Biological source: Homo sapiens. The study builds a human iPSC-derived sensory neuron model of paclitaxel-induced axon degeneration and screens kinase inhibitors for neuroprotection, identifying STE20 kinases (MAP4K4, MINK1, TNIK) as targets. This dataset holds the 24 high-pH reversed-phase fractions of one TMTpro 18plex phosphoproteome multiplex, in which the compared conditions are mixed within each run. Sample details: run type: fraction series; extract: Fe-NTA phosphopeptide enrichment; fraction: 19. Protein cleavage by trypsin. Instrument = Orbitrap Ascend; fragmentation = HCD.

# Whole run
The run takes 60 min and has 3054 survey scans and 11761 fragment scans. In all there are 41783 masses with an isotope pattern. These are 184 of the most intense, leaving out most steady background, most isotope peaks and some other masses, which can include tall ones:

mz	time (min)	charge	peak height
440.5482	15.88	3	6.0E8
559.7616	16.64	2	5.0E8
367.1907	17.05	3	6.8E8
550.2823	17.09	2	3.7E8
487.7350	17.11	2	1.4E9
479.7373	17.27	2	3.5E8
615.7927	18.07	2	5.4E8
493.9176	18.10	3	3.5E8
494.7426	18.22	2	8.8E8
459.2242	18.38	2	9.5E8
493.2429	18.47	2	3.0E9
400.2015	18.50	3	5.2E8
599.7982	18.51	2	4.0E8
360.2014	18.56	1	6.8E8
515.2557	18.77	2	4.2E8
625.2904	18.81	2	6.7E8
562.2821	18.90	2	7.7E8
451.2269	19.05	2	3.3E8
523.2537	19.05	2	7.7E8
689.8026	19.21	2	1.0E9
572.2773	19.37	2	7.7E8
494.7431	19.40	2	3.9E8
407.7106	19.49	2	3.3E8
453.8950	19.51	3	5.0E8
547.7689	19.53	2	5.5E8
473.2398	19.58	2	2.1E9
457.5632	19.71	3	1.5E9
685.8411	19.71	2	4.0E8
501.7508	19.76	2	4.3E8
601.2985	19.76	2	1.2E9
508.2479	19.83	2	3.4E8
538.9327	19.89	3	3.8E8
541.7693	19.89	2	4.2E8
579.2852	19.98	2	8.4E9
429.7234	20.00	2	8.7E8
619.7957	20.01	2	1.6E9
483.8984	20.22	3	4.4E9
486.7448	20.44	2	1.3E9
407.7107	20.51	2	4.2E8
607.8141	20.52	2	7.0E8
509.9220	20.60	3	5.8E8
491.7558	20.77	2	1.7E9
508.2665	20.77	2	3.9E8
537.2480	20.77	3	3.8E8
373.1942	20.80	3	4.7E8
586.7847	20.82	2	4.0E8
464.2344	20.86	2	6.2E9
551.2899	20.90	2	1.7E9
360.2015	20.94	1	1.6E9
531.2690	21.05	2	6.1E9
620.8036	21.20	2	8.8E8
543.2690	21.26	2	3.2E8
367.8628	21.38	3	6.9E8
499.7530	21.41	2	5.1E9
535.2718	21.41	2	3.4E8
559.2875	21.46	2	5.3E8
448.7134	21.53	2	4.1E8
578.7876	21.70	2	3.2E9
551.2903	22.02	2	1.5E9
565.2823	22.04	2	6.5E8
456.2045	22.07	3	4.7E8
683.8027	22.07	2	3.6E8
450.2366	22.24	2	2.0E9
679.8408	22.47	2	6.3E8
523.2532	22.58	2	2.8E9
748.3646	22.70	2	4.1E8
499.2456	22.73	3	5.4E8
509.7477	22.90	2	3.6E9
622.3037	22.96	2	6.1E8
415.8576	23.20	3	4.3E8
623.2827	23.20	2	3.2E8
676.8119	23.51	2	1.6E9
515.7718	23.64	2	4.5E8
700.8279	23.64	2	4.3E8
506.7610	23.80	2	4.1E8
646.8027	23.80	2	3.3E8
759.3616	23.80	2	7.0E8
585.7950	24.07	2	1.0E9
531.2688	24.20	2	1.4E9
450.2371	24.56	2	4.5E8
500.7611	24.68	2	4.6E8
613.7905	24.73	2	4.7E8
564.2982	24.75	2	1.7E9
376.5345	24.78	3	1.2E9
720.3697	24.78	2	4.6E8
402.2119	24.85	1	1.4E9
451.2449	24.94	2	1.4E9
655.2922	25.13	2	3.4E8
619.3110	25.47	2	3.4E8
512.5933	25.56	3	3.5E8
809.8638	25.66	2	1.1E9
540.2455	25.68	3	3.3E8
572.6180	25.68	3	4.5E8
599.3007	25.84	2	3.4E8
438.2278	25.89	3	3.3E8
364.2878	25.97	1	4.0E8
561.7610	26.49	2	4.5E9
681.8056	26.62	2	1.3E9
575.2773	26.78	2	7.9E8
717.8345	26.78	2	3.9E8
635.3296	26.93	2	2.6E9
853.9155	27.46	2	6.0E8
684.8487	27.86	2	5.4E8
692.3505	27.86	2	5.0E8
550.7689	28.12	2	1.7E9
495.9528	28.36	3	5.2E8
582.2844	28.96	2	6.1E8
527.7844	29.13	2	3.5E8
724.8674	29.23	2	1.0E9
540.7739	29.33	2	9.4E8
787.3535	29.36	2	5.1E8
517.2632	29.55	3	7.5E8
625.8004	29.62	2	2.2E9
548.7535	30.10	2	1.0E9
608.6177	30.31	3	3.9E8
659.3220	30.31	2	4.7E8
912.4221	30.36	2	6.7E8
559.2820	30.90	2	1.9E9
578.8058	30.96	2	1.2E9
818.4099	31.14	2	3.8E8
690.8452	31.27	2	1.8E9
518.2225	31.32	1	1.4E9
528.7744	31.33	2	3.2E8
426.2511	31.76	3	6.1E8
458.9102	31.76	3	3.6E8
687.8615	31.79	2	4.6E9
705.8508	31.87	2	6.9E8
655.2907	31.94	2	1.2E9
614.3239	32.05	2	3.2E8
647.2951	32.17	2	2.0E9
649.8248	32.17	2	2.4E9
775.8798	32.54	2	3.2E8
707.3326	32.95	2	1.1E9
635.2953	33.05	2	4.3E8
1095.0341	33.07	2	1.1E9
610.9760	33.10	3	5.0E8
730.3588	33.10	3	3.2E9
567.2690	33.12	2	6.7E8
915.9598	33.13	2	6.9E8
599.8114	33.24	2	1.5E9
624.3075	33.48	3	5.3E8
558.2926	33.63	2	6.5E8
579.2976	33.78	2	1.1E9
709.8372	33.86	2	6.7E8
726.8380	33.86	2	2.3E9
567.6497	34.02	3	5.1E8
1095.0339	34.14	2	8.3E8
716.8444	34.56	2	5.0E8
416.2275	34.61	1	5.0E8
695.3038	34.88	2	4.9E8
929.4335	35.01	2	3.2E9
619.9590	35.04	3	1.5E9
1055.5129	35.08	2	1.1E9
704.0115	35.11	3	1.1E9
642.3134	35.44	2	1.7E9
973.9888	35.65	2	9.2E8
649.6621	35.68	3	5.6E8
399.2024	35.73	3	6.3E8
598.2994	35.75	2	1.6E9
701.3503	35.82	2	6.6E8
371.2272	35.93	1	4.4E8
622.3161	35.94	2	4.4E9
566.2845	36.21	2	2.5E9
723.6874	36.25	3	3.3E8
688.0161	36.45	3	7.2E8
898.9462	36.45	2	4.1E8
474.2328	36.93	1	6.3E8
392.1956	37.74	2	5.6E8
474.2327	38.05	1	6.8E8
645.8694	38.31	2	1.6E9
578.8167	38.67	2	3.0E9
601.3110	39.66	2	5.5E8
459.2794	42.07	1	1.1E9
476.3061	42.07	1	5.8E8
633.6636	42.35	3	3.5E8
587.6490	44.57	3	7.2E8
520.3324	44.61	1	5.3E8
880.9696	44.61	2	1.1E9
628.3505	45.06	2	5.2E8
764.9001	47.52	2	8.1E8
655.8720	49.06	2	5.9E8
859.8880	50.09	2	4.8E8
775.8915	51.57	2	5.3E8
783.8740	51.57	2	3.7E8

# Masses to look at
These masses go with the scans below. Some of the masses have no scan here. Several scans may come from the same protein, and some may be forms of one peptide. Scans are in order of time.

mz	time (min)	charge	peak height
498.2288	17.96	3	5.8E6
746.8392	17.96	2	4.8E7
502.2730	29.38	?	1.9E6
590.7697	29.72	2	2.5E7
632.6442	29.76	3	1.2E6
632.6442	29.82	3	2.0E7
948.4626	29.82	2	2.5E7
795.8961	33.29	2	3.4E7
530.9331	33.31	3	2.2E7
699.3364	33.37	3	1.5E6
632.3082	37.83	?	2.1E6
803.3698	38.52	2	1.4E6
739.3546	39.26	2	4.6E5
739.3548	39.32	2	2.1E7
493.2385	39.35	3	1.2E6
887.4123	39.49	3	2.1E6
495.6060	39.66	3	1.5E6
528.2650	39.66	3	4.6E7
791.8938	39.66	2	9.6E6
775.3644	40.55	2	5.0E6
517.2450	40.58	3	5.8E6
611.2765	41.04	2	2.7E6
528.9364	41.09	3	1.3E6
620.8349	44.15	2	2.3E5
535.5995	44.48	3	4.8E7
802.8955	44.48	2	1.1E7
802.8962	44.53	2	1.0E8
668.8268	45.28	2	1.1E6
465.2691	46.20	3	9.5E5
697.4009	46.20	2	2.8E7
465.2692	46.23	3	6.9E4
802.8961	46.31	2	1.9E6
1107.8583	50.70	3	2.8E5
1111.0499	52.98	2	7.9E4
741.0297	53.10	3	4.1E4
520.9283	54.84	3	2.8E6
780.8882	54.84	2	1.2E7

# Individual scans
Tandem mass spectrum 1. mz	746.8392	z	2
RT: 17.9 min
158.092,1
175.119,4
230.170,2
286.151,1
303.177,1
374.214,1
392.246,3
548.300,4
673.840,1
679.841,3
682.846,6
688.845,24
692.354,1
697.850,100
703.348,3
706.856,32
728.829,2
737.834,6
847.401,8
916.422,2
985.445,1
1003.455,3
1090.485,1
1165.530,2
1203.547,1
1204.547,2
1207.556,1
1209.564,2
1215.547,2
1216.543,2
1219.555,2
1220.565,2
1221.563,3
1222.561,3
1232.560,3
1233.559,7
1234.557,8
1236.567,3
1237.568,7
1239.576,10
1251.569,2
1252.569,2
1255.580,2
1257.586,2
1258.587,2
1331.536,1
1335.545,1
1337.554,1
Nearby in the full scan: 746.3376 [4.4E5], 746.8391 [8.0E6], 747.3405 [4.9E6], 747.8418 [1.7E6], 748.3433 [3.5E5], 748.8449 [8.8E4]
Peak labels:
175.119 → y1
303.177 → y3
374.214 → y4
703.348 → y9
847.401 → y11
392.246 → b1
158.092 → y1-NH3
286.151 → y3-NH3
916.422 → y12-H3PO4
1003.455 → y13-H3PO4
548.300 → b3-H3PO4
692.354 → b5-H3PO4
697.850 → precursor-H3PO4 2+
737.834 → precursor-H2O 2+
Likeliest peptide: (+304.21)-SSS(+79.97)GSGGGGTAGAR, probability 0.70; or (+304.21)-SS(+79.97)SGSGGGGTAGAR, probability 0.25
These differ only in where the modification sits.

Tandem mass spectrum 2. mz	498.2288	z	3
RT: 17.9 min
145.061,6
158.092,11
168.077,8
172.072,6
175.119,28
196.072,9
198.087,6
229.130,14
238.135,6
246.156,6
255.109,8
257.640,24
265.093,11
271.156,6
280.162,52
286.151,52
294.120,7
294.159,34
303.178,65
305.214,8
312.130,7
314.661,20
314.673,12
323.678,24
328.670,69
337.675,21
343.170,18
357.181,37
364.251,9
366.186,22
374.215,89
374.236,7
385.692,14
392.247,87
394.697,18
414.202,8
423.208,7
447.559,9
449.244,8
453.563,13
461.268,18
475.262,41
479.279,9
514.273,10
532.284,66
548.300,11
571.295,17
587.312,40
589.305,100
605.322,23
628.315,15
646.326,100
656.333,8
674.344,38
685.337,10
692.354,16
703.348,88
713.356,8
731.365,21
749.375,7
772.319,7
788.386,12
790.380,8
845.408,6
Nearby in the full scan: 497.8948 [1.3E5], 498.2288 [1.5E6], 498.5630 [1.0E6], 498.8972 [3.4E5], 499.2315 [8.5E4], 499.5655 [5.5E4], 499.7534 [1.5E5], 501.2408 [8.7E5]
Peak labels:
175.119 → y1
246.156 → y2
303.178 → y3
374.215 → y4
475.262 → y5
238.135 → y5 2+
532.284 → y6
589.305 → y7
646.326 → y8
703.348 → y9
790.380 → y10
392.247 → b1
479.279 → b2
158.092 → y1-NH3
229.130 → y2-NH3
286.151 → y3-NH3
514.273 → y6-H2O
257.640 → y6-H2O 2+
571.295 → y7-H2O
628.315 → y8-H2O
314.661 → y8-H2O 2+
685.337 → y9-H2O
343.170 → y9-H2O 2+
461.268 → b2-H2O
548.300 → b3-H3PO4
605.322 → b4-H3PO4
692.354 → b5-H3PO4
772.319 → b5-H2O
749.375 → b6-H3PO4
364.251 → a1
145.061 → int GS
172.072 → int GGG
305.214 → whole tag
Likeliest peptide: (+304.21)-SSS(+79.97)GSGGGGTAGAR, probability 0.90; or (+304.21)-SS(+79.97)SGSGGGGTAGAR, probability 0.05
These differ only in where the modification sits.

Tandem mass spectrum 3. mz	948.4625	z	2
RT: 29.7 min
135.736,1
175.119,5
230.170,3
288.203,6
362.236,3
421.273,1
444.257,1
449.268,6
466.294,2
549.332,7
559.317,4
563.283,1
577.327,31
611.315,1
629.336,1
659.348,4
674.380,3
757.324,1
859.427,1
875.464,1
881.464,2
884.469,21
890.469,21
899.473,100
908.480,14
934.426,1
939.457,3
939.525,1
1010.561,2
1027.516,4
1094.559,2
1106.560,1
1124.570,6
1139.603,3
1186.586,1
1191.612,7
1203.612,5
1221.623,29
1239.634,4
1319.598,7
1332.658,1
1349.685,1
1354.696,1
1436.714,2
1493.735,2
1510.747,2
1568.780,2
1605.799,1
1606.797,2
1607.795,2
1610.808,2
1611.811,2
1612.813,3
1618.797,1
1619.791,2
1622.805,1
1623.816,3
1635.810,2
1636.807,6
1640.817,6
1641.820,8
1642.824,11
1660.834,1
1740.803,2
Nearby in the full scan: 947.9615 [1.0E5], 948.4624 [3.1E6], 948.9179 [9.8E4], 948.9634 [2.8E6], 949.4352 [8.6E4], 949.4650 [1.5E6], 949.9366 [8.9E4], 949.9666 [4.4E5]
Peak labels:
175.119 → y1
288.203 → y2
757.324 → y6
1319.598 → y12
362.236 → b1
449.268 → b2
577.327 → b3
674.380 → b4
939.525 → b7
1010.561 → b8
1139.603 → b9
1354.696 → b11
444.257 → y4-H3PO4
659.348 → y6-H3PO4
859.427 → y8-H3PO4
1027.516 → y10-H3PO4
1124.570 → y11-H3PO4
1221.623 → y12-H3PO4
611.315 → y12-H3PO4 2+
1349.685 → y13-H3PO4
1436.714 → y14-H3PO4
559.317 → b3-H2O
1510.747 → b13-H3PO4
421.273 → a2
549.332 → a3
899.473 → precursor-H3PO4 2+
939.457 → precursor-H2O 2+
563.283 → int PPPAAE
Likeliest peptide: (+304.21)-GSQPPPAAESQSS(+79.97)LR, probability 0.65; or (+304.21)-GSQPPPAAESQS(+79.97)SLR, probability 0.35
These differ only in where the modification sits.

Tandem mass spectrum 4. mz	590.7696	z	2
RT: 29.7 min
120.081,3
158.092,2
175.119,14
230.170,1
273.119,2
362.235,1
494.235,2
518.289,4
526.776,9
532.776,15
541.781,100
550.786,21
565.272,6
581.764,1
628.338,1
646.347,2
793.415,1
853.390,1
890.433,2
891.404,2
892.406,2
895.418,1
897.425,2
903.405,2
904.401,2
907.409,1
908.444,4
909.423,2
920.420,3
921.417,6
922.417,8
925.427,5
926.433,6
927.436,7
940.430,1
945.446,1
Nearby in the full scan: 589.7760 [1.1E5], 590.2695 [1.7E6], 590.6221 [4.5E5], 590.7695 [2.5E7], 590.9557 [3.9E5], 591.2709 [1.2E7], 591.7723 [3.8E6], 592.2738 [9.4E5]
Peak labels:
175.119 → y1
494.235 → y4
565.272 → y5
362.235 → b1
158.092 → y1-NH3
273.119 → y2-NH3
518.289 → b3-H3PO4
646.347 → b5-H3PO4
793.415 → b6-H3PO4
908.444 → b7-H3PO4
541.781 → precursor-H3PO4 2+
581.764 → precursor-H2O 2+
120.081 → imm. F
Likeliest peptide: (+304.21)-GSS(+79.97)AGFDR, probability 0.55; or (+304.21)-GS(+79.97)SAGFDR, probability 0.45
These differ only in where the modification sits.

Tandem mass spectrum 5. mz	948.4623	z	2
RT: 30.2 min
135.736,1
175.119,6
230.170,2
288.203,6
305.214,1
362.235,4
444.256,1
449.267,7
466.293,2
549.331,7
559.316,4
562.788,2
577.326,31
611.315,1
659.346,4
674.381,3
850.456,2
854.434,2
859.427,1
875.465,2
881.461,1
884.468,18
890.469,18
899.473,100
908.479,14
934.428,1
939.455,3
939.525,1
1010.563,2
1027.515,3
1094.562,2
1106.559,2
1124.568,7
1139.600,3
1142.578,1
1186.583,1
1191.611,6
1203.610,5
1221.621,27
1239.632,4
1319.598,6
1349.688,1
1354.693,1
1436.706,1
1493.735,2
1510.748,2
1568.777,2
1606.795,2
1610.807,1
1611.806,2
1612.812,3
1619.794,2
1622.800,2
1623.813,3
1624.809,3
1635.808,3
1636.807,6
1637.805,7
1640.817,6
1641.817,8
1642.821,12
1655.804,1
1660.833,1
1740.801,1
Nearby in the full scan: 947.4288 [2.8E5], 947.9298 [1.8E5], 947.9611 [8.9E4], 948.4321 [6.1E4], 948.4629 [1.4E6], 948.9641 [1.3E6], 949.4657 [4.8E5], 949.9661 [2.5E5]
Peak labels:
175.119 → y1
288.203 → y2
1319.598 → y12
362.235 → b1
449.267 → b2
577.326 → b3
674.381 → b4
939.525 → b7
1010.563 → b8
1139.600 → b9
1354.693 → b11
444.256 → y4-H3PO4
659.346 → y6-H3PO4
859.427 → y8-H3PO4
1027.515 → y10-H3PO4
1124.568 → y11-H3PO4
562.788 → y11-H3PO4 2+
1221.621 → y12-H3PO4
611.315 → y12-H3PO4 2+
1349.688 → y13-H3PO4
1436.706 → y14-H3PO4
559.316 → b3-H2O
1510.748 → b13-H3PO4
549.331 → a3
899.473 → precursor-H3PO4 2+
939.455 → precursor-H2O 2+
305.214 → whole tag
Likeliest peptide: (+304.21)-GSQPPPAAESQSS(+79.97)LR, probability 0.65; or (+304.21)-GSQPPPAAESQS(+79.97)SLR, probability 0.35
These differ only in where the modification sits.

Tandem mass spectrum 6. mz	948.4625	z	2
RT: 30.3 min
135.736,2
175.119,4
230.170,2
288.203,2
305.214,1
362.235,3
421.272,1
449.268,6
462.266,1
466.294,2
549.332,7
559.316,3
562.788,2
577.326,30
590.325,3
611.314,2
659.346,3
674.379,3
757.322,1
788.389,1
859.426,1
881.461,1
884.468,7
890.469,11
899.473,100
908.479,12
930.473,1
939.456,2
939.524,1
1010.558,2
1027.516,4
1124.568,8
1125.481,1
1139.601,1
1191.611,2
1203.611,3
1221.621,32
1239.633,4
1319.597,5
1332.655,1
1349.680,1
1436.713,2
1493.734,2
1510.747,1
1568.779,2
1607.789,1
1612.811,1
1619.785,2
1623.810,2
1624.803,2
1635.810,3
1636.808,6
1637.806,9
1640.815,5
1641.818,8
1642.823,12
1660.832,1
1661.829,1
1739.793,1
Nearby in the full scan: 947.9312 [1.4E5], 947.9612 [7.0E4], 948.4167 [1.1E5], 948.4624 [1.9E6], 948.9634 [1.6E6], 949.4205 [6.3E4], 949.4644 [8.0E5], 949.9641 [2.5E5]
Peak labels:
175.119 → y1
288.203 → y2
462.266 → y4
590.325 → y5
757.322 → y6
1319.597 → y12
362.235 → b1
449.268 → b2
577.326 → b3
674.379 → b4
939.524 → b7
1010.558 → b8
1139.601 → b9
659.346 → y6-H3PO4
788.389 → y7-H3PO4
859.426 → y8-H3PO4
1027.516 → y10-H3PO4
1124.568 → y11-H3PO4
562.788 → y11-H3PO4 2+
1221.621 → y12-H3PO4
611.314 → y12-H3PO4 2+
1349.680 → y13-H3PO4
1436.713 → y14-H3PO4
559.316 → b3-H2O
1510.747 → b13-H3PO4
421.272 → a2
549.332 → a3
899.473 → precursor-H3PO4 2+
939.456 → precursor-H2O 2+
305.214 → whole tag
Likeliest peptide: (+304.21)-GSQPPPAAES(+79.97)QSSLR, probability 0.98

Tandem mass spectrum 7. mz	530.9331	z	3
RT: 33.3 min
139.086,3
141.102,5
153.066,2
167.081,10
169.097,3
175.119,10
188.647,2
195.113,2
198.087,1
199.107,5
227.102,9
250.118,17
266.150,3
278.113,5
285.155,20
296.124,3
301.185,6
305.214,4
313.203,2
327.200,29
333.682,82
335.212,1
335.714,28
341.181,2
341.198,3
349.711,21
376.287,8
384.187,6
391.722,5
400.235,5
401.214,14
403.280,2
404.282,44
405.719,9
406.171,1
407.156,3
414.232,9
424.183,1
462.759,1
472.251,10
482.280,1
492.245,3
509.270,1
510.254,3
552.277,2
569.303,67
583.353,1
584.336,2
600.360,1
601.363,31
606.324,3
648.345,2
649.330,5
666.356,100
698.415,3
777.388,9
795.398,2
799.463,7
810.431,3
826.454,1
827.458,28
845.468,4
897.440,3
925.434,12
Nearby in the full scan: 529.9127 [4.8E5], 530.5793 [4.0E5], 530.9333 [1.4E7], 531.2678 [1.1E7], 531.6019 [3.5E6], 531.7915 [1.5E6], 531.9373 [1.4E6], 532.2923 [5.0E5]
Peak labels:
175.119 → y1
401.214 → y3
472.251 → y4
569.303 → y5
285.155 → y5 2+
666.356 → y6
333.682 → y6 2+
795.398 → y7
404.282 → b1
925.434 → b5
384.187 → y3-NH3
552.277 → y5-NH3
648.345 → y6-H2O
649.330 → y6-NH3
777.388 → y7-H2O
601.363 → b3-H3PO4
698.415 → b4-H3PO4
827.458 → b5-H3PO4
376.287 → a1
897.440 → a5
141.102 → int PA-CO
169.097 → int PA
195.113 → int PP
199.107 → int PE-CO
227.102 → int PE
266.150 → int PPA
492.245 → int PEPPA
305.214 → whole tag
Likeliest peptide: (+304.21)-VQS(+79.97)PEPPAPER, probability 0.99

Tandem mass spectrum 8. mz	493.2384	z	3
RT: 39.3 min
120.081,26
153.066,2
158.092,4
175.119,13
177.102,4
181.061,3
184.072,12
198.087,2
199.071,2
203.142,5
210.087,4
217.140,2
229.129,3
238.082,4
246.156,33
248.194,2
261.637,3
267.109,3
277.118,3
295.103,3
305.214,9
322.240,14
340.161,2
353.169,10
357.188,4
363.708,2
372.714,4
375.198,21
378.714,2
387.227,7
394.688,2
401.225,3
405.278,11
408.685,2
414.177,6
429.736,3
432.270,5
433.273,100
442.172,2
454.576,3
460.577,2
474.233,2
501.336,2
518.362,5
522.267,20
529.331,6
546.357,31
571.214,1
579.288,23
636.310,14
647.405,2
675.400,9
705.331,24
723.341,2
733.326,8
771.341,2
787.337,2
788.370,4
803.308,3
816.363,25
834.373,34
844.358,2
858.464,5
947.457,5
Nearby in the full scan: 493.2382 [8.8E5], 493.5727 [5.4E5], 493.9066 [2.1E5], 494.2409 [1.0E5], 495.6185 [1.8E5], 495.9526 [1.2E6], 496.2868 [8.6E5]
Peak labels:
175.119 → y1
246.156 → y2
375.198 → y3
522.267 → y4
261.637 → y4 2+
579.288 → y5
636.310 → y6
803.308 → y7
433.273 → b1
546.357 → b2
675.400 → b3
158.092 → y1-NH3
229.129 → y2-NH3
357.188 → y3-H2O
705.331 → y7-H3PO4
353.169 → y7-H3PO4 2+
834.373 → y8-H3PO4
947.457 → y9-H3PO4
474.233 → y9-H3PO4 2+
529.331 → b2-NH3
858.464 → b6-H3PO4
405.278 → a1
518.362 → a2
647.405 → a3
460.577 → precursor-H3PO4 3+
277.118 → int FE
120.081 → imm. F
305.214 → whole tag
Likeliest peptide: (+304.21)-QLES(+79.97)GGFEAR, probability 0.99

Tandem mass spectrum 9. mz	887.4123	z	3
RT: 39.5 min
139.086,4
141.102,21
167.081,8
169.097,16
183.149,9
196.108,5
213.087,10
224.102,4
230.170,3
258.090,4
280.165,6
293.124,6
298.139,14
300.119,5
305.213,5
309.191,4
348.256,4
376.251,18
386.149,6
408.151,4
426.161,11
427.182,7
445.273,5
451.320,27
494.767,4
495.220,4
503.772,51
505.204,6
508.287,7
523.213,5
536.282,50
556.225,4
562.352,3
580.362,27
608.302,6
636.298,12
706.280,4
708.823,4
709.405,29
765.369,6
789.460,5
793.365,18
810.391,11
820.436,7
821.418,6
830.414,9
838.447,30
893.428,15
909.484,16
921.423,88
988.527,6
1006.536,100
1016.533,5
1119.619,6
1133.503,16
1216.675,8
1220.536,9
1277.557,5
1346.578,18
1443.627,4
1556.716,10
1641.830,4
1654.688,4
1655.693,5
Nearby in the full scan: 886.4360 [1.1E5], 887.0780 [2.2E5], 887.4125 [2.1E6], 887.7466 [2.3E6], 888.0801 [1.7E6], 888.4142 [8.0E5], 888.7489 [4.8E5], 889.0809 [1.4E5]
Peak labels:
451.320 → y1
580.362 → y2
709.405 → y3
838.447 → y4
909.484 → y5
1006.536 → y6
503.772 → y6 2+
1119.619 → y7
1216.675 → y8
376.251 → b1
536.282 → b2
793.365 → b4
921.423 → b5
1133.503 → b7
1220.536 → b8
1277.557 → b9
1654.688 → b12
562.352 → y2-H2O
820.436 → y4-H2O
821.418 → y4-NH3
988.527 → y6-H2O
494.767 → y6-H2O 2+
1641.830 → y13-H3PO4
1346.578 → b10-H3PO4
1443.627 → b11-H3PO4
1556.716 → b12-H3PO4
348.256 → a1
508.287 → a2
765.369 → a4
893.428 → a5
141.102 → int PA-CO
169.097 → int PA
213.087 → int PD
258.090 → int C(+57.02)P
298.139 → int PAE
300.119 → int PDS
386.149 → int PC(+57.02)Q
427.182 → int PAEE
556.225 → int PAEEE
305.213 → whole tag
1655.693 → b12 M+1
Likeliest peptide: (+304.21)-AC(+57.02)PC(+57.02)QPDSGS(+79.97)PLPAEEEK(+304.21), probability 0.99

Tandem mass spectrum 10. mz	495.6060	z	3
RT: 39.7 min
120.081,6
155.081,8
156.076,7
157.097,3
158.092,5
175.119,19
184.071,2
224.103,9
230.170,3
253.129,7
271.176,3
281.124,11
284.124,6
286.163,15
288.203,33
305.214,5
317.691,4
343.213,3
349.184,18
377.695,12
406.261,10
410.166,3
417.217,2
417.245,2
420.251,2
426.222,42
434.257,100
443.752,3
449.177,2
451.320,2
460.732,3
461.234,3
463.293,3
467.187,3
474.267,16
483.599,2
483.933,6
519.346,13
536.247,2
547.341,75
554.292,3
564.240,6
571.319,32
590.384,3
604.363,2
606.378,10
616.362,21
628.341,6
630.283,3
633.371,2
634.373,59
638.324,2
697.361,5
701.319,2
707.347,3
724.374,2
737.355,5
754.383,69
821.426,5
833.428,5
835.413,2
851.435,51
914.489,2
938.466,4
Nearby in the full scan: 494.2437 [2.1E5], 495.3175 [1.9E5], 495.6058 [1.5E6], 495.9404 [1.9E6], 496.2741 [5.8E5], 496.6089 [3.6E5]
Peak labels:
175.119 → y1
288.203 → y2
417.245 → y3
474.267 → y4
571.319 → y5
286.163 → y5 2+
628.341 → y6
697.361 → y7
349.184 → y7 2+
754.383 → y8
377.695 → y8 2+
851.435 → y9
426.222 → y9 2+
938.466 → y10
434.257 → b1
547.341 → b2
634.373 → b3
914.489 → b7
158.092 → y1-NH3
271.176 → y2-NH3
554.292 → y5-NH3
737.355 → y8-NH3
833.428 → y9-H2O
417.217 → y9-H2O 2+
460.732 → y10-H2O 2+
616.362 → b3-H2O
406.261 → a1
519.346 → a2
606.378 → a3
155.081 → int PG
184.071 → int GS(-18.01)G
224.103 → int PGS(-18.01)
281.124 → int PGS(-18.01)G
284.124 → int PGE
305.214 → whole tag
461.234 → y10-H2O 2+ M+1
Likeliest peptide: (+304.21)-EISPGS(-18.01)GPGEIR, probability 0.90

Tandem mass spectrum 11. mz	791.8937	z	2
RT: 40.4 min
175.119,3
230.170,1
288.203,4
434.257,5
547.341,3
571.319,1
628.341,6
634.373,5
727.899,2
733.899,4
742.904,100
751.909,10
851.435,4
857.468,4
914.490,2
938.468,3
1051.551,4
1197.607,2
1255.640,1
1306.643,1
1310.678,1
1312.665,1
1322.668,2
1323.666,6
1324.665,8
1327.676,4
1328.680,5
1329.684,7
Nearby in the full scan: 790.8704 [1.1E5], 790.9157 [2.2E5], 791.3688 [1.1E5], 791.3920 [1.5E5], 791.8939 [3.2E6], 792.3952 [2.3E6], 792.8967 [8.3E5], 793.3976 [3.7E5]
Compared with scan 10, the neutral mass is about 97.98 Da heavier. Recurring here: that scan's b1, b2, b3, y1, y2, y5 and y6.
Peak labels:
175.119 → y1
288.203 → y2
571.319 → y5
628.341 → y6
434.257 → b1
547.341 → b2
634.373 → b3
851.435 → y9-H3PO4
938.468 → y10-H3PO4
1051.551 → y11-H3PO4
857.468 → b6-H3PO4
914.490 → b7-H3PO4
1197.607 → b10-H3PO4
1310.678 → b11-H3PO4
742.904 → precursor-H3PO4 2+
Likeliest peptide: (+304.21)-EISPGS(+79.97)GPGEIR, probability 0.95

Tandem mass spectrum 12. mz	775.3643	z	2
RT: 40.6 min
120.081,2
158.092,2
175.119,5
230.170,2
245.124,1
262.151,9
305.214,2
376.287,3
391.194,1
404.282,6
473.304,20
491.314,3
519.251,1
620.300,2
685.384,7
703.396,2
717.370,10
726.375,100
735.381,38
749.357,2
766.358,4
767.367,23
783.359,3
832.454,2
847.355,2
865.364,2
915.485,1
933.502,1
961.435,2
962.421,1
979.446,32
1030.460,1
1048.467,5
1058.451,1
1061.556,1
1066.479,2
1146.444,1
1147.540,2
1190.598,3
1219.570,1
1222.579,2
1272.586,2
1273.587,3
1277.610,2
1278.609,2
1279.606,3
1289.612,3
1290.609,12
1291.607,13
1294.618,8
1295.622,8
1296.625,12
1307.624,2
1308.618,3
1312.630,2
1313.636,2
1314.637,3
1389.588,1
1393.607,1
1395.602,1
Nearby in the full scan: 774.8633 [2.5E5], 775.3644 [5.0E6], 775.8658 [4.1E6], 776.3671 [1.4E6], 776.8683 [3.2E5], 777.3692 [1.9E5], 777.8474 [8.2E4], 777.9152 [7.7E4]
Peak labels:
175.119 → y1
262.151 → y2
391.194 → y3
519.251 → y4
620.300 → y5
767.367 → y6
979.446 → y8
1146.444 → y9
404.282 → b1
783.359 → b4
158.092 → y1-NH3
245.124 → y2-NH3
749.357 → y6-H2O
865.364 → y7-NH3
961.435 → y8-H2O
962.421 → y8-NH3
1048.467 → y9-H3PO4
473.304 → b2-H3PO4
685.384 → b4-H3PO4
832.454 → b5-H3PO4
933.502 → b6-H3PO4
1061.556 → b7-H3PO4
1190.598 → b8-H3PO4
376.287 → a1
726.375 → precursor-H3PO4 2+
766.358 → precursor-H2O 2+
120.081 → imm. F
305.214 → whole tag
Likeliest peptide: (+304.21)-VS(+79.97)PDFTQESR, probability 0.99

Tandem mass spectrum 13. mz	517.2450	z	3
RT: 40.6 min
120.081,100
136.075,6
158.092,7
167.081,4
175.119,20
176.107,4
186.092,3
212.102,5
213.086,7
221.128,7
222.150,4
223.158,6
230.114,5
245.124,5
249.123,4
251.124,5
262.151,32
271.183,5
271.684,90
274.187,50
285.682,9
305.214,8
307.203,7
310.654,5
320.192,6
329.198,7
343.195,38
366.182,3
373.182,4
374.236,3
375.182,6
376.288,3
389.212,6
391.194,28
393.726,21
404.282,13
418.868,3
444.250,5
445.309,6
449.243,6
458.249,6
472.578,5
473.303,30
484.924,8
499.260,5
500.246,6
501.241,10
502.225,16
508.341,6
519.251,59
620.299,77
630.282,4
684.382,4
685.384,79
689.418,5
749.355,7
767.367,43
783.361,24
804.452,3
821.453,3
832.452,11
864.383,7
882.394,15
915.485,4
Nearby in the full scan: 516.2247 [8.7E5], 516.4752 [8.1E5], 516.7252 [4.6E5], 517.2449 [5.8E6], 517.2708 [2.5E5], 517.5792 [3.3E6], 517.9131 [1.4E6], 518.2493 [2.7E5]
The same neutral mass as scan 12, in a different charge state and at about the same time. Recurring here: scan 12's b1, b4, y1, y2, y3, y4, y5 and y6.
Peak labels:
175.119 → y1
262.151 → y2
391.194 → y3
519.251 → y4
620.299 → y5
310.654 → y5 2+
767.367 → y6
882.394 → y7
404.282 → b1
783.361 → b4
158.092 → y1-NH3
245.124 → y2-NH3
373.182 → y3-H2O
501.241 → y4-H2O
502.225 → y4-NH3
251.124 → y4-H2O 2+
749.355 → y6-H2O
375.182 → y6-H2O 2+
864.383 → y7-H2O
473.303 → b2-H3PO4
685.384 → b4-H3PO4
832.452 → b5-H3PO4
376.288 → a1
212.102 → int TQ-H2O
213.086 → int PD
221.128 → int FT-CO
230.114 → int TQ
249.123 → int FT
120.081 → imm. F
305.214 → whole tag
Likeliest peptide: (+304.21)-VS(+79.97)PDFTQESR, probability 0.99

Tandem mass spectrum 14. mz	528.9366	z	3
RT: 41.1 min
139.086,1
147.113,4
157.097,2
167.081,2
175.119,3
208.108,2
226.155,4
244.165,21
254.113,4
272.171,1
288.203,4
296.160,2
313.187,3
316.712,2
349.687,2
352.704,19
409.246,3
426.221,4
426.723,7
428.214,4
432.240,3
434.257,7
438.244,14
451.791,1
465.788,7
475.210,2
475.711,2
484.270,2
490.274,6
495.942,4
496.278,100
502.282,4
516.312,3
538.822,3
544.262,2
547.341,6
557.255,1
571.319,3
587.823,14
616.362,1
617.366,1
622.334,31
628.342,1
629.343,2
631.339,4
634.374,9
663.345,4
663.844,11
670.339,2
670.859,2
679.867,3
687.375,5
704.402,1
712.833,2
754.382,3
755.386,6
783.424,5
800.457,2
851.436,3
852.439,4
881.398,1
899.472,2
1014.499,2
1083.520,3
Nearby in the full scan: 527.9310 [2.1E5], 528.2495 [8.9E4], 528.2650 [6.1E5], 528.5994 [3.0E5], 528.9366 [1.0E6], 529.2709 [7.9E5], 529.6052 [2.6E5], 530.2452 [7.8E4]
Peak labels:
175.119 → y1
288.203 → y2
571.319 → y5
628.342 → y6
475.210 → y9 2+
434.257 → b1
547.341 → b2
634.374 → b3
754.382 → y8-H3PO4
851.436 → y9-H3PO4
426.221 → y9-H3PO4 2+
616.362 → b3-H2O
426.723 → y9-H3PO4 2+ M+1
475.711 → y9 2+ M+1
617.366 → b3-H2O M+1
629.343 → y6 M+1
755.386 → y8-H3PO4 M+1
852.439 → y9-H3PO4 M+1
Likeliest peptide: (+304.21)-EISPGS(+79.97)GPGEIR as its M+2 isotope, probability 0.80

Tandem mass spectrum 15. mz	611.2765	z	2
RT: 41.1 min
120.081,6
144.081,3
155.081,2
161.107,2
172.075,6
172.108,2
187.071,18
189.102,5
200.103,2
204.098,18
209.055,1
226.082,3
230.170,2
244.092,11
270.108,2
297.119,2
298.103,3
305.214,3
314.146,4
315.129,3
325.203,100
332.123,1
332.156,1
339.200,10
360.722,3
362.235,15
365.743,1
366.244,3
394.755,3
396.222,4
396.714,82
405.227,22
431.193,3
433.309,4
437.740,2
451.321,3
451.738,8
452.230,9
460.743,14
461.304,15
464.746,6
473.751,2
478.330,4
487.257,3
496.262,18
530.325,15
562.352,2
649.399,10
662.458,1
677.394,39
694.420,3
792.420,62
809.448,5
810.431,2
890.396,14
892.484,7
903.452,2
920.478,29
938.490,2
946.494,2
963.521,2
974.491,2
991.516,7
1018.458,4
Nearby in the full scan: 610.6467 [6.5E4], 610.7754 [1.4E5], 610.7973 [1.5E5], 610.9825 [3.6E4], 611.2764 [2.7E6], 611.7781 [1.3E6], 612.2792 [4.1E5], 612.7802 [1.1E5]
Peak labels:
204.098 → y2
332.156 → y3
362.235 → b1
461.304 → b2
890.396 → b5
1018.458 → b6
187.071 → y2-NH3
314.146 → y3-H2O
315.129 → y3-NH3
530.325 → b3-H3PO4
677.394 → b4-H3PO4
792.420 → b5-H3PO4
920.478 → b6-H3PO4
991.516 → b7-H3PO4
433.309 → a2
120.081 → imm. F
305.214 → whole tag
Likeliest peptide: (+304.21)-GVS(+79.97)FDQAN, probability 0.99

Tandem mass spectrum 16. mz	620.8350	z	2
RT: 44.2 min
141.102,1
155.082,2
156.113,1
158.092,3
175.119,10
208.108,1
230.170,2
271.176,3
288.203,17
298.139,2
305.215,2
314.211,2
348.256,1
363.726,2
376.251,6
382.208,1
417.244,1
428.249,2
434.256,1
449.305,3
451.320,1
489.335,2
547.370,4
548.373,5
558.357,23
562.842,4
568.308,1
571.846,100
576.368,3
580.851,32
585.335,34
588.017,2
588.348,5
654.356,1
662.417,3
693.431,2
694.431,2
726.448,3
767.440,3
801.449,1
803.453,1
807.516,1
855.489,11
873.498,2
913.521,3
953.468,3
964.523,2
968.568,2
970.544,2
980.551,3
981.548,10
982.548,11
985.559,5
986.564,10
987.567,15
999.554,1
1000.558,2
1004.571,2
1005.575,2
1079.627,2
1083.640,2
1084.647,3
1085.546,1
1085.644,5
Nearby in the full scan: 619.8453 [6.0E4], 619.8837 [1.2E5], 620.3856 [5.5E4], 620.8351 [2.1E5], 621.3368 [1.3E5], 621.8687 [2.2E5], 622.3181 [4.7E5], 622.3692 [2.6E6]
Peak labels:
175.119 → y1
288.203 → y2
417.244 → y3
585.335 → y5
376.251 → b1
489.335 → b2
953.468 → b6
158.092 → y1-NH3
271.176 → y2-NH3
568.308 → y5-NH3
654.356 → y6-H3PO4
767.440 → y7-H3PO4
558.357 → b3-H3PO4
726.448 → b5-H3PO4
855.489 → b6-H3PO4
968.568 → b7-H3PO4
348.256 → a1
571.846 → precursor-H3PO4 2+
298.139 → int PAE
305.215 → whole tag
Likeliest peptide: (+304.21)-ALS(+79.97)PAELR, probability 0.99

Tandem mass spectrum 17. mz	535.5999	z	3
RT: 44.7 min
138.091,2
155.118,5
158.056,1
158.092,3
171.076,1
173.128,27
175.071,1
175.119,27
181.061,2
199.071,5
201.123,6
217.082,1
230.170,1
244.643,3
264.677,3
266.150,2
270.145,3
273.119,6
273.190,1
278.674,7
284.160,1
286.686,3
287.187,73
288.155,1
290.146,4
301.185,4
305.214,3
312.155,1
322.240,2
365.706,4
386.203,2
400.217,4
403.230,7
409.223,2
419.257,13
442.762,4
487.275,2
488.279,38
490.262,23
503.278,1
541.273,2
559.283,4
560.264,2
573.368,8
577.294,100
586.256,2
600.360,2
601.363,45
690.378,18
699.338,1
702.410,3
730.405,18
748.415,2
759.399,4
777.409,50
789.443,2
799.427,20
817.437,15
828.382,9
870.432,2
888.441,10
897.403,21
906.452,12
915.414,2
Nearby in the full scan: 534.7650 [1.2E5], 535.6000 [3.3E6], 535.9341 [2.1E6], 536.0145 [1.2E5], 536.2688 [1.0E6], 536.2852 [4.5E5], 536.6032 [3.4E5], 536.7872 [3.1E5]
Peak labels:
175.119 → y1
290.146 → y2
403.230 → y3
490.262 → y4
577.294 → y5
690.378 → y6
777.409 → y7
906.452 → y8
419.257 → b1
586.256 → b2
699.338 → b3
828.382 → b4
915.414 → b5
158.092 → y1-NH3
273.119 → y2-NH3
386.203 → y3-NH3
559.283 → y5-H2O
560.264 → y5-NH3
759.399 → y7-H2O
888.441 → y8-H2O
488.279 → b2-H3PO4
601.363 → b3-H3PO4
730.405 → b4-H3PO4
817.437 → b5-H3PO4
897.403 → b5-H2O
173.128 → int SI-CO
175.071 → int SS
199.071 → int ES-H2O
201.123 → int SI
217.082 → int ES
270.145 → int SIS-H2O
288.155 → int SIS
305.214 → whole tag
Likeliest peptide: (+304.21)-NS(+79.97)LESISSIDR, probability 0.99

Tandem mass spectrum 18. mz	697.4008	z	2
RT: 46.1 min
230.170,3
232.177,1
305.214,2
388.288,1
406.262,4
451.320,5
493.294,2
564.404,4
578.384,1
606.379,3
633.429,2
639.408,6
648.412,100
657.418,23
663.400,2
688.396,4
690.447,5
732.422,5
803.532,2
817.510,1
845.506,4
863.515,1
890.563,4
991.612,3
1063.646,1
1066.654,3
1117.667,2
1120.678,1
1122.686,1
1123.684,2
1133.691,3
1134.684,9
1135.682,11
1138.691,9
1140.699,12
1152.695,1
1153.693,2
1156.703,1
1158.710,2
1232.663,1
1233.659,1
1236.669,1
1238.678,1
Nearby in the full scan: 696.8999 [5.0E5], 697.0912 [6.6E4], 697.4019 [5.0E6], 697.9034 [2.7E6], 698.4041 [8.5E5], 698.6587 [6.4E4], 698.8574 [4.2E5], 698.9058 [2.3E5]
Peak labels:
451.320 → y1
564.404 → y2
406.262 → b1
493.294 → b2
606.379 → b3
663.400 → b4
633.429 → y3-H3PO4
690.447 → y4-H3PO4
803.532 → y5-H3PO4
890.563 → y6-H3PO4
732.422 → b5-H3PO4
845.506 → b6-H3PO4
578.384 → a3
648.412 → precursor-H3PO4 2+
688.396 → precursor-H2O 2+
305.214 → whole tag
Likeliest peptide: (+304.21)-TSLGS(+79.97)LK(+304.21), probability 0.99

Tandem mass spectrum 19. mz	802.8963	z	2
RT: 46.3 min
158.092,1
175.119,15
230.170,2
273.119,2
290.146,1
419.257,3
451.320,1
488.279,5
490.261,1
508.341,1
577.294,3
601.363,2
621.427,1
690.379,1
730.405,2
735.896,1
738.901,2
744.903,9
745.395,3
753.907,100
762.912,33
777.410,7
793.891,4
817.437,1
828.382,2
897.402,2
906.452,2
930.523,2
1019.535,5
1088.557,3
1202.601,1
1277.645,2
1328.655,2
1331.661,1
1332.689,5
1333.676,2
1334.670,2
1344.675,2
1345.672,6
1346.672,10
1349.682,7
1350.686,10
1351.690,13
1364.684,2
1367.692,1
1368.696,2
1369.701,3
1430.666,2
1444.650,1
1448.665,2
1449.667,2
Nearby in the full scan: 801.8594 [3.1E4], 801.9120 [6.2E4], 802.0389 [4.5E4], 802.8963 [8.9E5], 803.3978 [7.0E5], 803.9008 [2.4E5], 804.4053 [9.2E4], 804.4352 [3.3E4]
The same neutral mass as scan 17, at another charge, but 2 min later. Shared peaks include that scan's b4, y1, y2, y4, y5, y6, y7 and y8.
Peak labels:
175.119 → y1
290.146 → y2
490.261 → y4
577.294 → y5
690.379 → y6
777.410 → y7
906.452 → y8
1019.535 → y9
419.257 → b1
828.382 → b4
1430.666 → b10
158.092 → y1-NH3
273.119 → y2-NH3
1088.557 → y10-H3PO4
488.279 → b2-H3PO4
601.363 → b3-H3PO4
730.405 → b4-H3PO4
817.437 → b5-H3PO4
897.402 → b5-H2O
930.523 → b6-H3PO4
1332.689 → b10-H3PO4
753.907 → precursor-H3PO4 2+
793.891 → precursor-H2O 2+
Likeliest peptide: (+304.21)-NS(+79.97)LESISSIDR, probability 0.99

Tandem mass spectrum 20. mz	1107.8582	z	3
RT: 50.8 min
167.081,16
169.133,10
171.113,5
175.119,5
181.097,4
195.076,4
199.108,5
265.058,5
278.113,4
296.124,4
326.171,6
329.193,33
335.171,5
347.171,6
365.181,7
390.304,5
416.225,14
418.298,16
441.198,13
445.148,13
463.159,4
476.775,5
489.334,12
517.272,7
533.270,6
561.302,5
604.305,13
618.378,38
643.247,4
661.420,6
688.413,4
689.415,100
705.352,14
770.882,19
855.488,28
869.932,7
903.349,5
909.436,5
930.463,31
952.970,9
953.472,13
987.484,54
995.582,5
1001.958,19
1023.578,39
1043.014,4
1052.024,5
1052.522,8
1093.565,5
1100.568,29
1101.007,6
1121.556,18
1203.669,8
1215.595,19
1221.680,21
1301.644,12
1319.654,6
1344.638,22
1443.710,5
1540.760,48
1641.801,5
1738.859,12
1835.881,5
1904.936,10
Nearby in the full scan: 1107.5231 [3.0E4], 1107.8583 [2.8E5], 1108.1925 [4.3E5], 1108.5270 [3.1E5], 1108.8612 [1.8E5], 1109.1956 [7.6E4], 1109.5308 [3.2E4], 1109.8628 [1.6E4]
Peak labels:
175.119 → y1
329.193 → y3
416.225 → y4
517.272 → y5
604.305 → y6
705.352 → y7
930.463 → y9
987.484 → y10
1100.568 → y11
1215.595 → y12
1344.638 → y13
1443.710 → y14
1540.760 → y15
770.882 → y15 2+
1641.801 → y16
1738.859 → y17
869.932 → y17 2+
1001.958 → y19 2+
1101.007 → y21 2+
418.298 → b1
489.334 → b2
618.378 → b3
689.415 → b4
953.472 → b6
1121.556 → b8
1319.654 → b10
1904.936 → y19-H3PO4
952.970 → y19-H3PO4 2+
1052.024 → y21-H3PO4 2+
855.488 → b6-H3PO4
1023.578 → b8-H3PO4
1221.680 → b10-H3PO4
1301.644 → b10-H2O
390.304 → a1
661.420 → a4
1093.565 → a8
171.113 → int LG
181.097 → int PT-H2O
199.108 → int PT
265.058 → int PS(+79.97)
326.171 → int PVE
441.198 → int PVED
463.159 → int PTPS(+79.97)
1052.522 → y21-H3PO4 2+ M+1
Likeliest peptide: (+304.21)-LAEAPS(+79.97)PAPTPS(+79.97)PTPVEDLGPQTSTSPGR, probability 0.99

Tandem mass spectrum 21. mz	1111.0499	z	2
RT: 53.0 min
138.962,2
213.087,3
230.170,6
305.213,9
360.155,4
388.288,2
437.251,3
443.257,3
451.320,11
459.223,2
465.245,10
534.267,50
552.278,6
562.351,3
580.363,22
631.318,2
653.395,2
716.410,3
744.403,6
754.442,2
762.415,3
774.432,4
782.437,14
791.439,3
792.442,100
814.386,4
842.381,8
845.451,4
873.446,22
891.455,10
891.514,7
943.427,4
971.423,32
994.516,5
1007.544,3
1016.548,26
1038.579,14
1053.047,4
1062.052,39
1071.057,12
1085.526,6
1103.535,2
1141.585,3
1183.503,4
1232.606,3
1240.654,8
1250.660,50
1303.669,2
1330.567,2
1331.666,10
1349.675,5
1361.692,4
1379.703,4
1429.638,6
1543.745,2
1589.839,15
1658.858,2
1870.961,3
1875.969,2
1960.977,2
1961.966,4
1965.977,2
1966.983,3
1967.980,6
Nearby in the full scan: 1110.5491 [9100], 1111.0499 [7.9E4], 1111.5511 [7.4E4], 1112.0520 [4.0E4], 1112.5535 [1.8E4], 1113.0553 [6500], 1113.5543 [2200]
Peak labels:
451.320 → y1
580.363 → y2
792.442 → y4
891.514 → y5
1038.579 → y6
1250.660 → y8
1379.703 → y9
1589.839 → y11
465.245 → b1
842.381 → b4
971.423 → b5
1183.503 → b7
1330.567 → b8
1429.638 → b9
562.351 → y2-H2O
774.432 → y4-H2O
1361.692 → y9-H2O
1658.858 → y12-H3PO4
534.267 → b2-H3PO4
631.318 → b3-H3PO4
744.403 → b4-H3PO4
873.446 → b5-H3PO4
1085.526 → b7-H3PO4
1232.606 → b8-H3PO4
1331.666 → b9-H3PO4
1543.745 → b11-H3PO4
437.251 → a1
814.386 → a4
943.427 → a5
1062.052 → precursor-H3PO4 2+
213.087 → int PD
360.155 → int PDF
459.223 → int PDFV
305.213 → whole tag
Likeliest peptide: (+304.21)-C(+57.02)S(+79.97)PLEPDFVPDEK(+304.21), probability 0.90

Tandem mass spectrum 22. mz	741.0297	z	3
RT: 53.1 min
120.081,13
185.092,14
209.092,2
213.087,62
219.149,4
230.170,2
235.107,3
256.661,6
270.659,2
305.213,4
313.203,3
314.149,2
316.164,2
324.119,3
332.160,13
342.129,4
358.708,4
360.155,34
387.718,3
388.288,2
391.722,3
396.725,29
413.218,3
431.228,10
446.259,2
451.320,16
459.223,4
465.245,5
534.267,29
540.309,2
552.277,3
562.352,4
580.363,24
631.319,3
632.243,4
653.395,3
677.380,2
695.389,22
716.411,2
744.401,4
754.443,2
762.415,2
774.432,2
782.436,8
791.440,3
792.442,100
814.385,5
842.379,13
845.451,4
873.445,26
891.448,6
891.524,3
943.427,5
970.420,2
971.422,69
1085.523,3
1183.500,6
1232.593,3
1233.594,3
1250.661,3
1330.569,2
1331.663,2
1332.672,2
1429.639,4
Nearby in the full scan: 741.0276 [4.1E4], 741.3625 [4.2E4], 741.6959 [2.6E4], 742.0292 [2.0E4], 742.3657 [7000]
Same neutral mass as scan 21, in a different charge state and at about the same time. The peaks in common include scan 21's b5, b7, b8, b9, y1, y2, y4 and y8.
Peak labels:
451.320 → y1
580.363 → y2
695.389 → y3
792.442 → y4
396.725 → y4 2+
446.259 → y5 2+
1250.661 → y8
465.245 → b1
632.243 → b2
842.379 → b4
971.422 → b5
1183.500 → b7
1330.569 → b8
1429.639 → b9
562.352 → y2-H2O
677.380 → y3-H2O
774.432 → y4-H2O
387.718 → y4-H2O 2+
534.267 → b2-H3PO4
631.319 → b3-H3PO4
744.401 → b4-H3PO4
873.445 → b5-H3PO4
1085.523 → b7-H3PO4
1232.593 → b8-H3PO4
1331.663 → b9-H3PO4
814.385 → a4
943.427 → a5
185.092 → int PD-CO
213.087 → int PD
324.119 → int EPD-H2O
342.129 → int EPD
360.155 → int PDF
459.223 → int PDFV
120.081 → imm. F
305.213 → whole tag
1233.594 → b8-H3PO4 M+1
1332.672 → b9-H3PO4 M+1
Likeliest peptide: (+304.21)-C(+57.02)S(+79.97)PLEPDFVPDEK(+304.21), probability 0.99

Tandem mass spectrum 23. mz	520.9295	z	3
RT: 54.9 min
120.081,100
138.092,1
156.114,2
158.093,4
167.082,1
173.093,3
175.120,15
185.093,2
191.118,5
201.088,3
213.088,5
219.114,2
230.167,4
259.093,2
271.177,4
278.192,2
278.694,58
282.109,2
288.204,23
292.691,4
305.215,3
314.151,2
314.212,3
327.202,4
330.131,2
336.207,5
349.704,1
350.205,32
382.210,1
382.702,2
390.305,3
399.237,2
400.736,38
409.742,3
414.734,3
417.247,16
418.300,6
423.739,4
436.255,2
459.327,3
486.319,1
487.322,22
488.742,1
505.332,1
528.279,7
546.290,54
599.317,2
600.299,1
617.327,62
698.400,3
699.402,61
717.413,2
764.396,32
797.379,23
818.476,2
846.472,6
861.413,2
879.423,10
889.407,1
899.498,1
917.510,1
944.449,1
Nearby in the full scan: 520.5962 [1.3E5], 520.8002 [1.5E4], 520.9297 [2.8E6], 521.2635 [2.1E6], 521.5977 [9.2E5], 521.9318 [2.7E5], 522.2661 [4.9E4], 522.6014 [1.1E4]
Peak labels:
175.120 → y1
288.204 → y2
417.247 → y3
546.290 → y4
617.327 → y5
764.396 → y6
382.702 → y6 2+
879.423 → y7
488.742 → y8 2+
418.300 → b1
797.379 → b4
944.449 → b5
158.093 → y1-NH3
271.177 → y2-NH3
399.237 → y3-H2O
528.279 → y4-H2O
599.317 → y5-H2O
600.299 → y5-NH3
861.413 → y7-H2O
487.322 → b2-H3PO4
699.402 → b4-H3PO4
846.472 → b5-H3PO4
917.510 → b6-H3PO4
390.305 → a1
173.093 → int AE-CO
185.093 → int PD-CO
191.118 → int FA-CO
201.088 → int AE
213.088 → int PD
219.114 → int FA
259.093 → int EE
330.131 → int AEE
120.081 → imm. F
305.215 → whole tag
Likeliest peptide: (+304.21)-LS(+79.97)PDFAEELR, probability 0.90

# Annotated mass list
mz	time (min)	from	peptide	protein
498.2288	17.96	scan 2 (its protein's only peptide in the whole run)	(+304.21)-SSS(+79.97)GSGGGGTAGAR (site uncertain)	CUEDC1 (rests on one peptide)
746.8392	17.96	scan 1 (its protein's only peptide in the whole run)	(+304.21)-SSS(+79.97)GSGGGGTAGAR (site uncertain)	CUEDC1 (rests on one peptide)
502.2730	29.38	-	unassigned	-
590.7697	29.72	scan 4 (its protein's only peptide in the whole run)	(+304.21)-GSS(+79.97)AGFDR (site uncertain)	PSMA6 (rests on one peptide)
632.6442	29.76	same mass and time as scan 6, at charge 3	(+304.21)-GSQPPPAAES(+79.97)QSSLR	EPB41L2
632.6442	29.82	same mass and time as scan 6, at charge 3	(+304.21)-GSQPPPAAES(+79.97)QSSLR	EPB41L2
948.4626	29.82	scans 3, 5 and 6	(+304.21)-GSQPPPAAES(+79.97)QSSLR	EPB41L2
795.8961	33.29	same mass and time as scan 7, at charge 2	(+304.21)-VQS(+79.97)PEPPAPER	SCRIB
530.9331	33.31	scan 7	(+304.21)-VQS(+79.97)PEPPAPER	SCRIB
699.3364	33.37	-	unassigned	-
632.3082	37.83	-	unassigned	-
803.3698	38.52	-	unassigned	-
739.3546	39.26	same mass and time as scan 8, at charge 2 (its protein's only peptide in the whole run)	(+304.21)-QLES(+79.97)GGFEAR	EXOC8 (rests on one peptide)
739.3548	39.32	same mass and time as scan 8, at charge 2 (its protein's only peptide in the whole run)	(+304.21)-QLES(+79.97)GGFEAR	EXOC8 (rests on one peptide)
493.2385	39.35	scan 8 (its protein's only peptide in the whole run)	(+304.21)-QLES(+79.97)GGFEAR	EXOC8 (rests on one peptide)
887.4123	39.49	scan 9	(+304.21)-AC(+57.02)PC(+57.02)QPDSGS(+79.97)PLPAEEEK(+304.21)	SCRIB
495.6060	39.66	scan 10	(+304.21)-EISPGS(-18.01)GPGEIR	EPB41L2
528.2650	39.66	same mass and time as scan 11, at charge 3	(+304.21)-EISPGS(+79.97)GPGEIR	EPB41L2
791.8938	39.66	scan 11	(+304.21)-EISPGS(+79.97)GPGEIR	EPB41L2
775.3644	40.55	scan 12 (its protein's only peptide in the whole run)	(+304.21)-VS(+79.97)PDFTQESR	TET2 (rests on one peptide)
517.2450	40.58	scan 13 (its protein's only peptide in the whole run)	(+304.21)-VS(+79.97)PDFTQESR	TET2 (rests on one peptide)
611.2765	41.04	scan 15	(+304.21)-GVS(+79.97)FDQAN	SCRIB
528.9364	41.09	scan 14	(+304.21)-EISPGS(+79.97)GPGEIR as its M+2 isotope (uncertain)	EPB41L2, if the peptide is right
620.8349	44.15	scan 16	(+304.21)-ALS(+79.97)PAELR	SCRIB
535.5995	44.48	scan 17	(+304.21)-NS(+79.97)LESISSIDR	SCRIB
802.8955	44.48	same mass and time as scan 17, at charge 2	(+304.21)-NS(+79.97)LESISSIDR	SCRIB
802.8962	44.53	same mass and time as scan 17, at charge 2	(+304.21)-NS(+79.97)LESISSIDR	SCRIB
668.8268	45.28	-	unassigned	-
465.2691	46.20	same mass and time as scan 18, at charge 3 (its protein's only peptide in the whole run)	(+304.21)-TSLGS(+79.97)LK(+304.21)	PLPPR3 (rests on one peptide)
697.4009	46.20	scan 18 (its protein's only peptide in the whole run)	(+304.21)-TSLGS(+79.97)LK(+304.21)	PLPPR3 (rests on one peptide)
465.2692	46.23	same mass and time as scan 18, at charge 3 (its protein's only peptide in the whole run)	(+304.21)-TSLGS(+79.97)LK(+304.21)	PLPPR3 (rests on one peptide)
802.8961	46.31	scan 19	(+304.21)-NS(+79.97)LESISSIDR	SCRIB
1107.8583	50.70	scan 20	(+304.21)-LAEAPS(+79.97)PAPTPS(+79.97)PTPVEDLGPQTSTSPGR	SCRIB
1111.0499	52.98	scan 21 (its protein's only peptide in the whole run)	(+304.21)-C(+57.02)S(+79.97)PLEPDFVPDEK(+304.21)	PRRC2B (rests on one peptide)
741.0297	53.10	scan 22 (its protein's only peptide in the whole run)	(+304.21)-C(+57.02)S(+79.97)PLEPDFVPDEK(+304.21)	PRRC2B (rests on one peptide)
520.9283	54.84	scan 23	(+304.21)-LS(+79.97)PDFAEELR	a variant or close relative of SCRIB
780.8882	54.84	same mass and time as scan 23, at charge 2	(+304.21)-LS(+79.97)PDFAEELR	a variant or close relative of SCRIB

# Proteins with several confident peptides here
- Scans 3, 5, 6, 10 and 11: 2 peptides of Band 4.1-like protein 2 (EPB41L2, O43491). These scans cover residues 46-60 and 713-724 of its 1005 residues. Scan 14 may belong here too.
- Scans 7, 9, 15, 16, 17, 19, 20 and 23: 7 peptides of Protein scribble homolog (SCRIB, Q14160) or of its close relatives.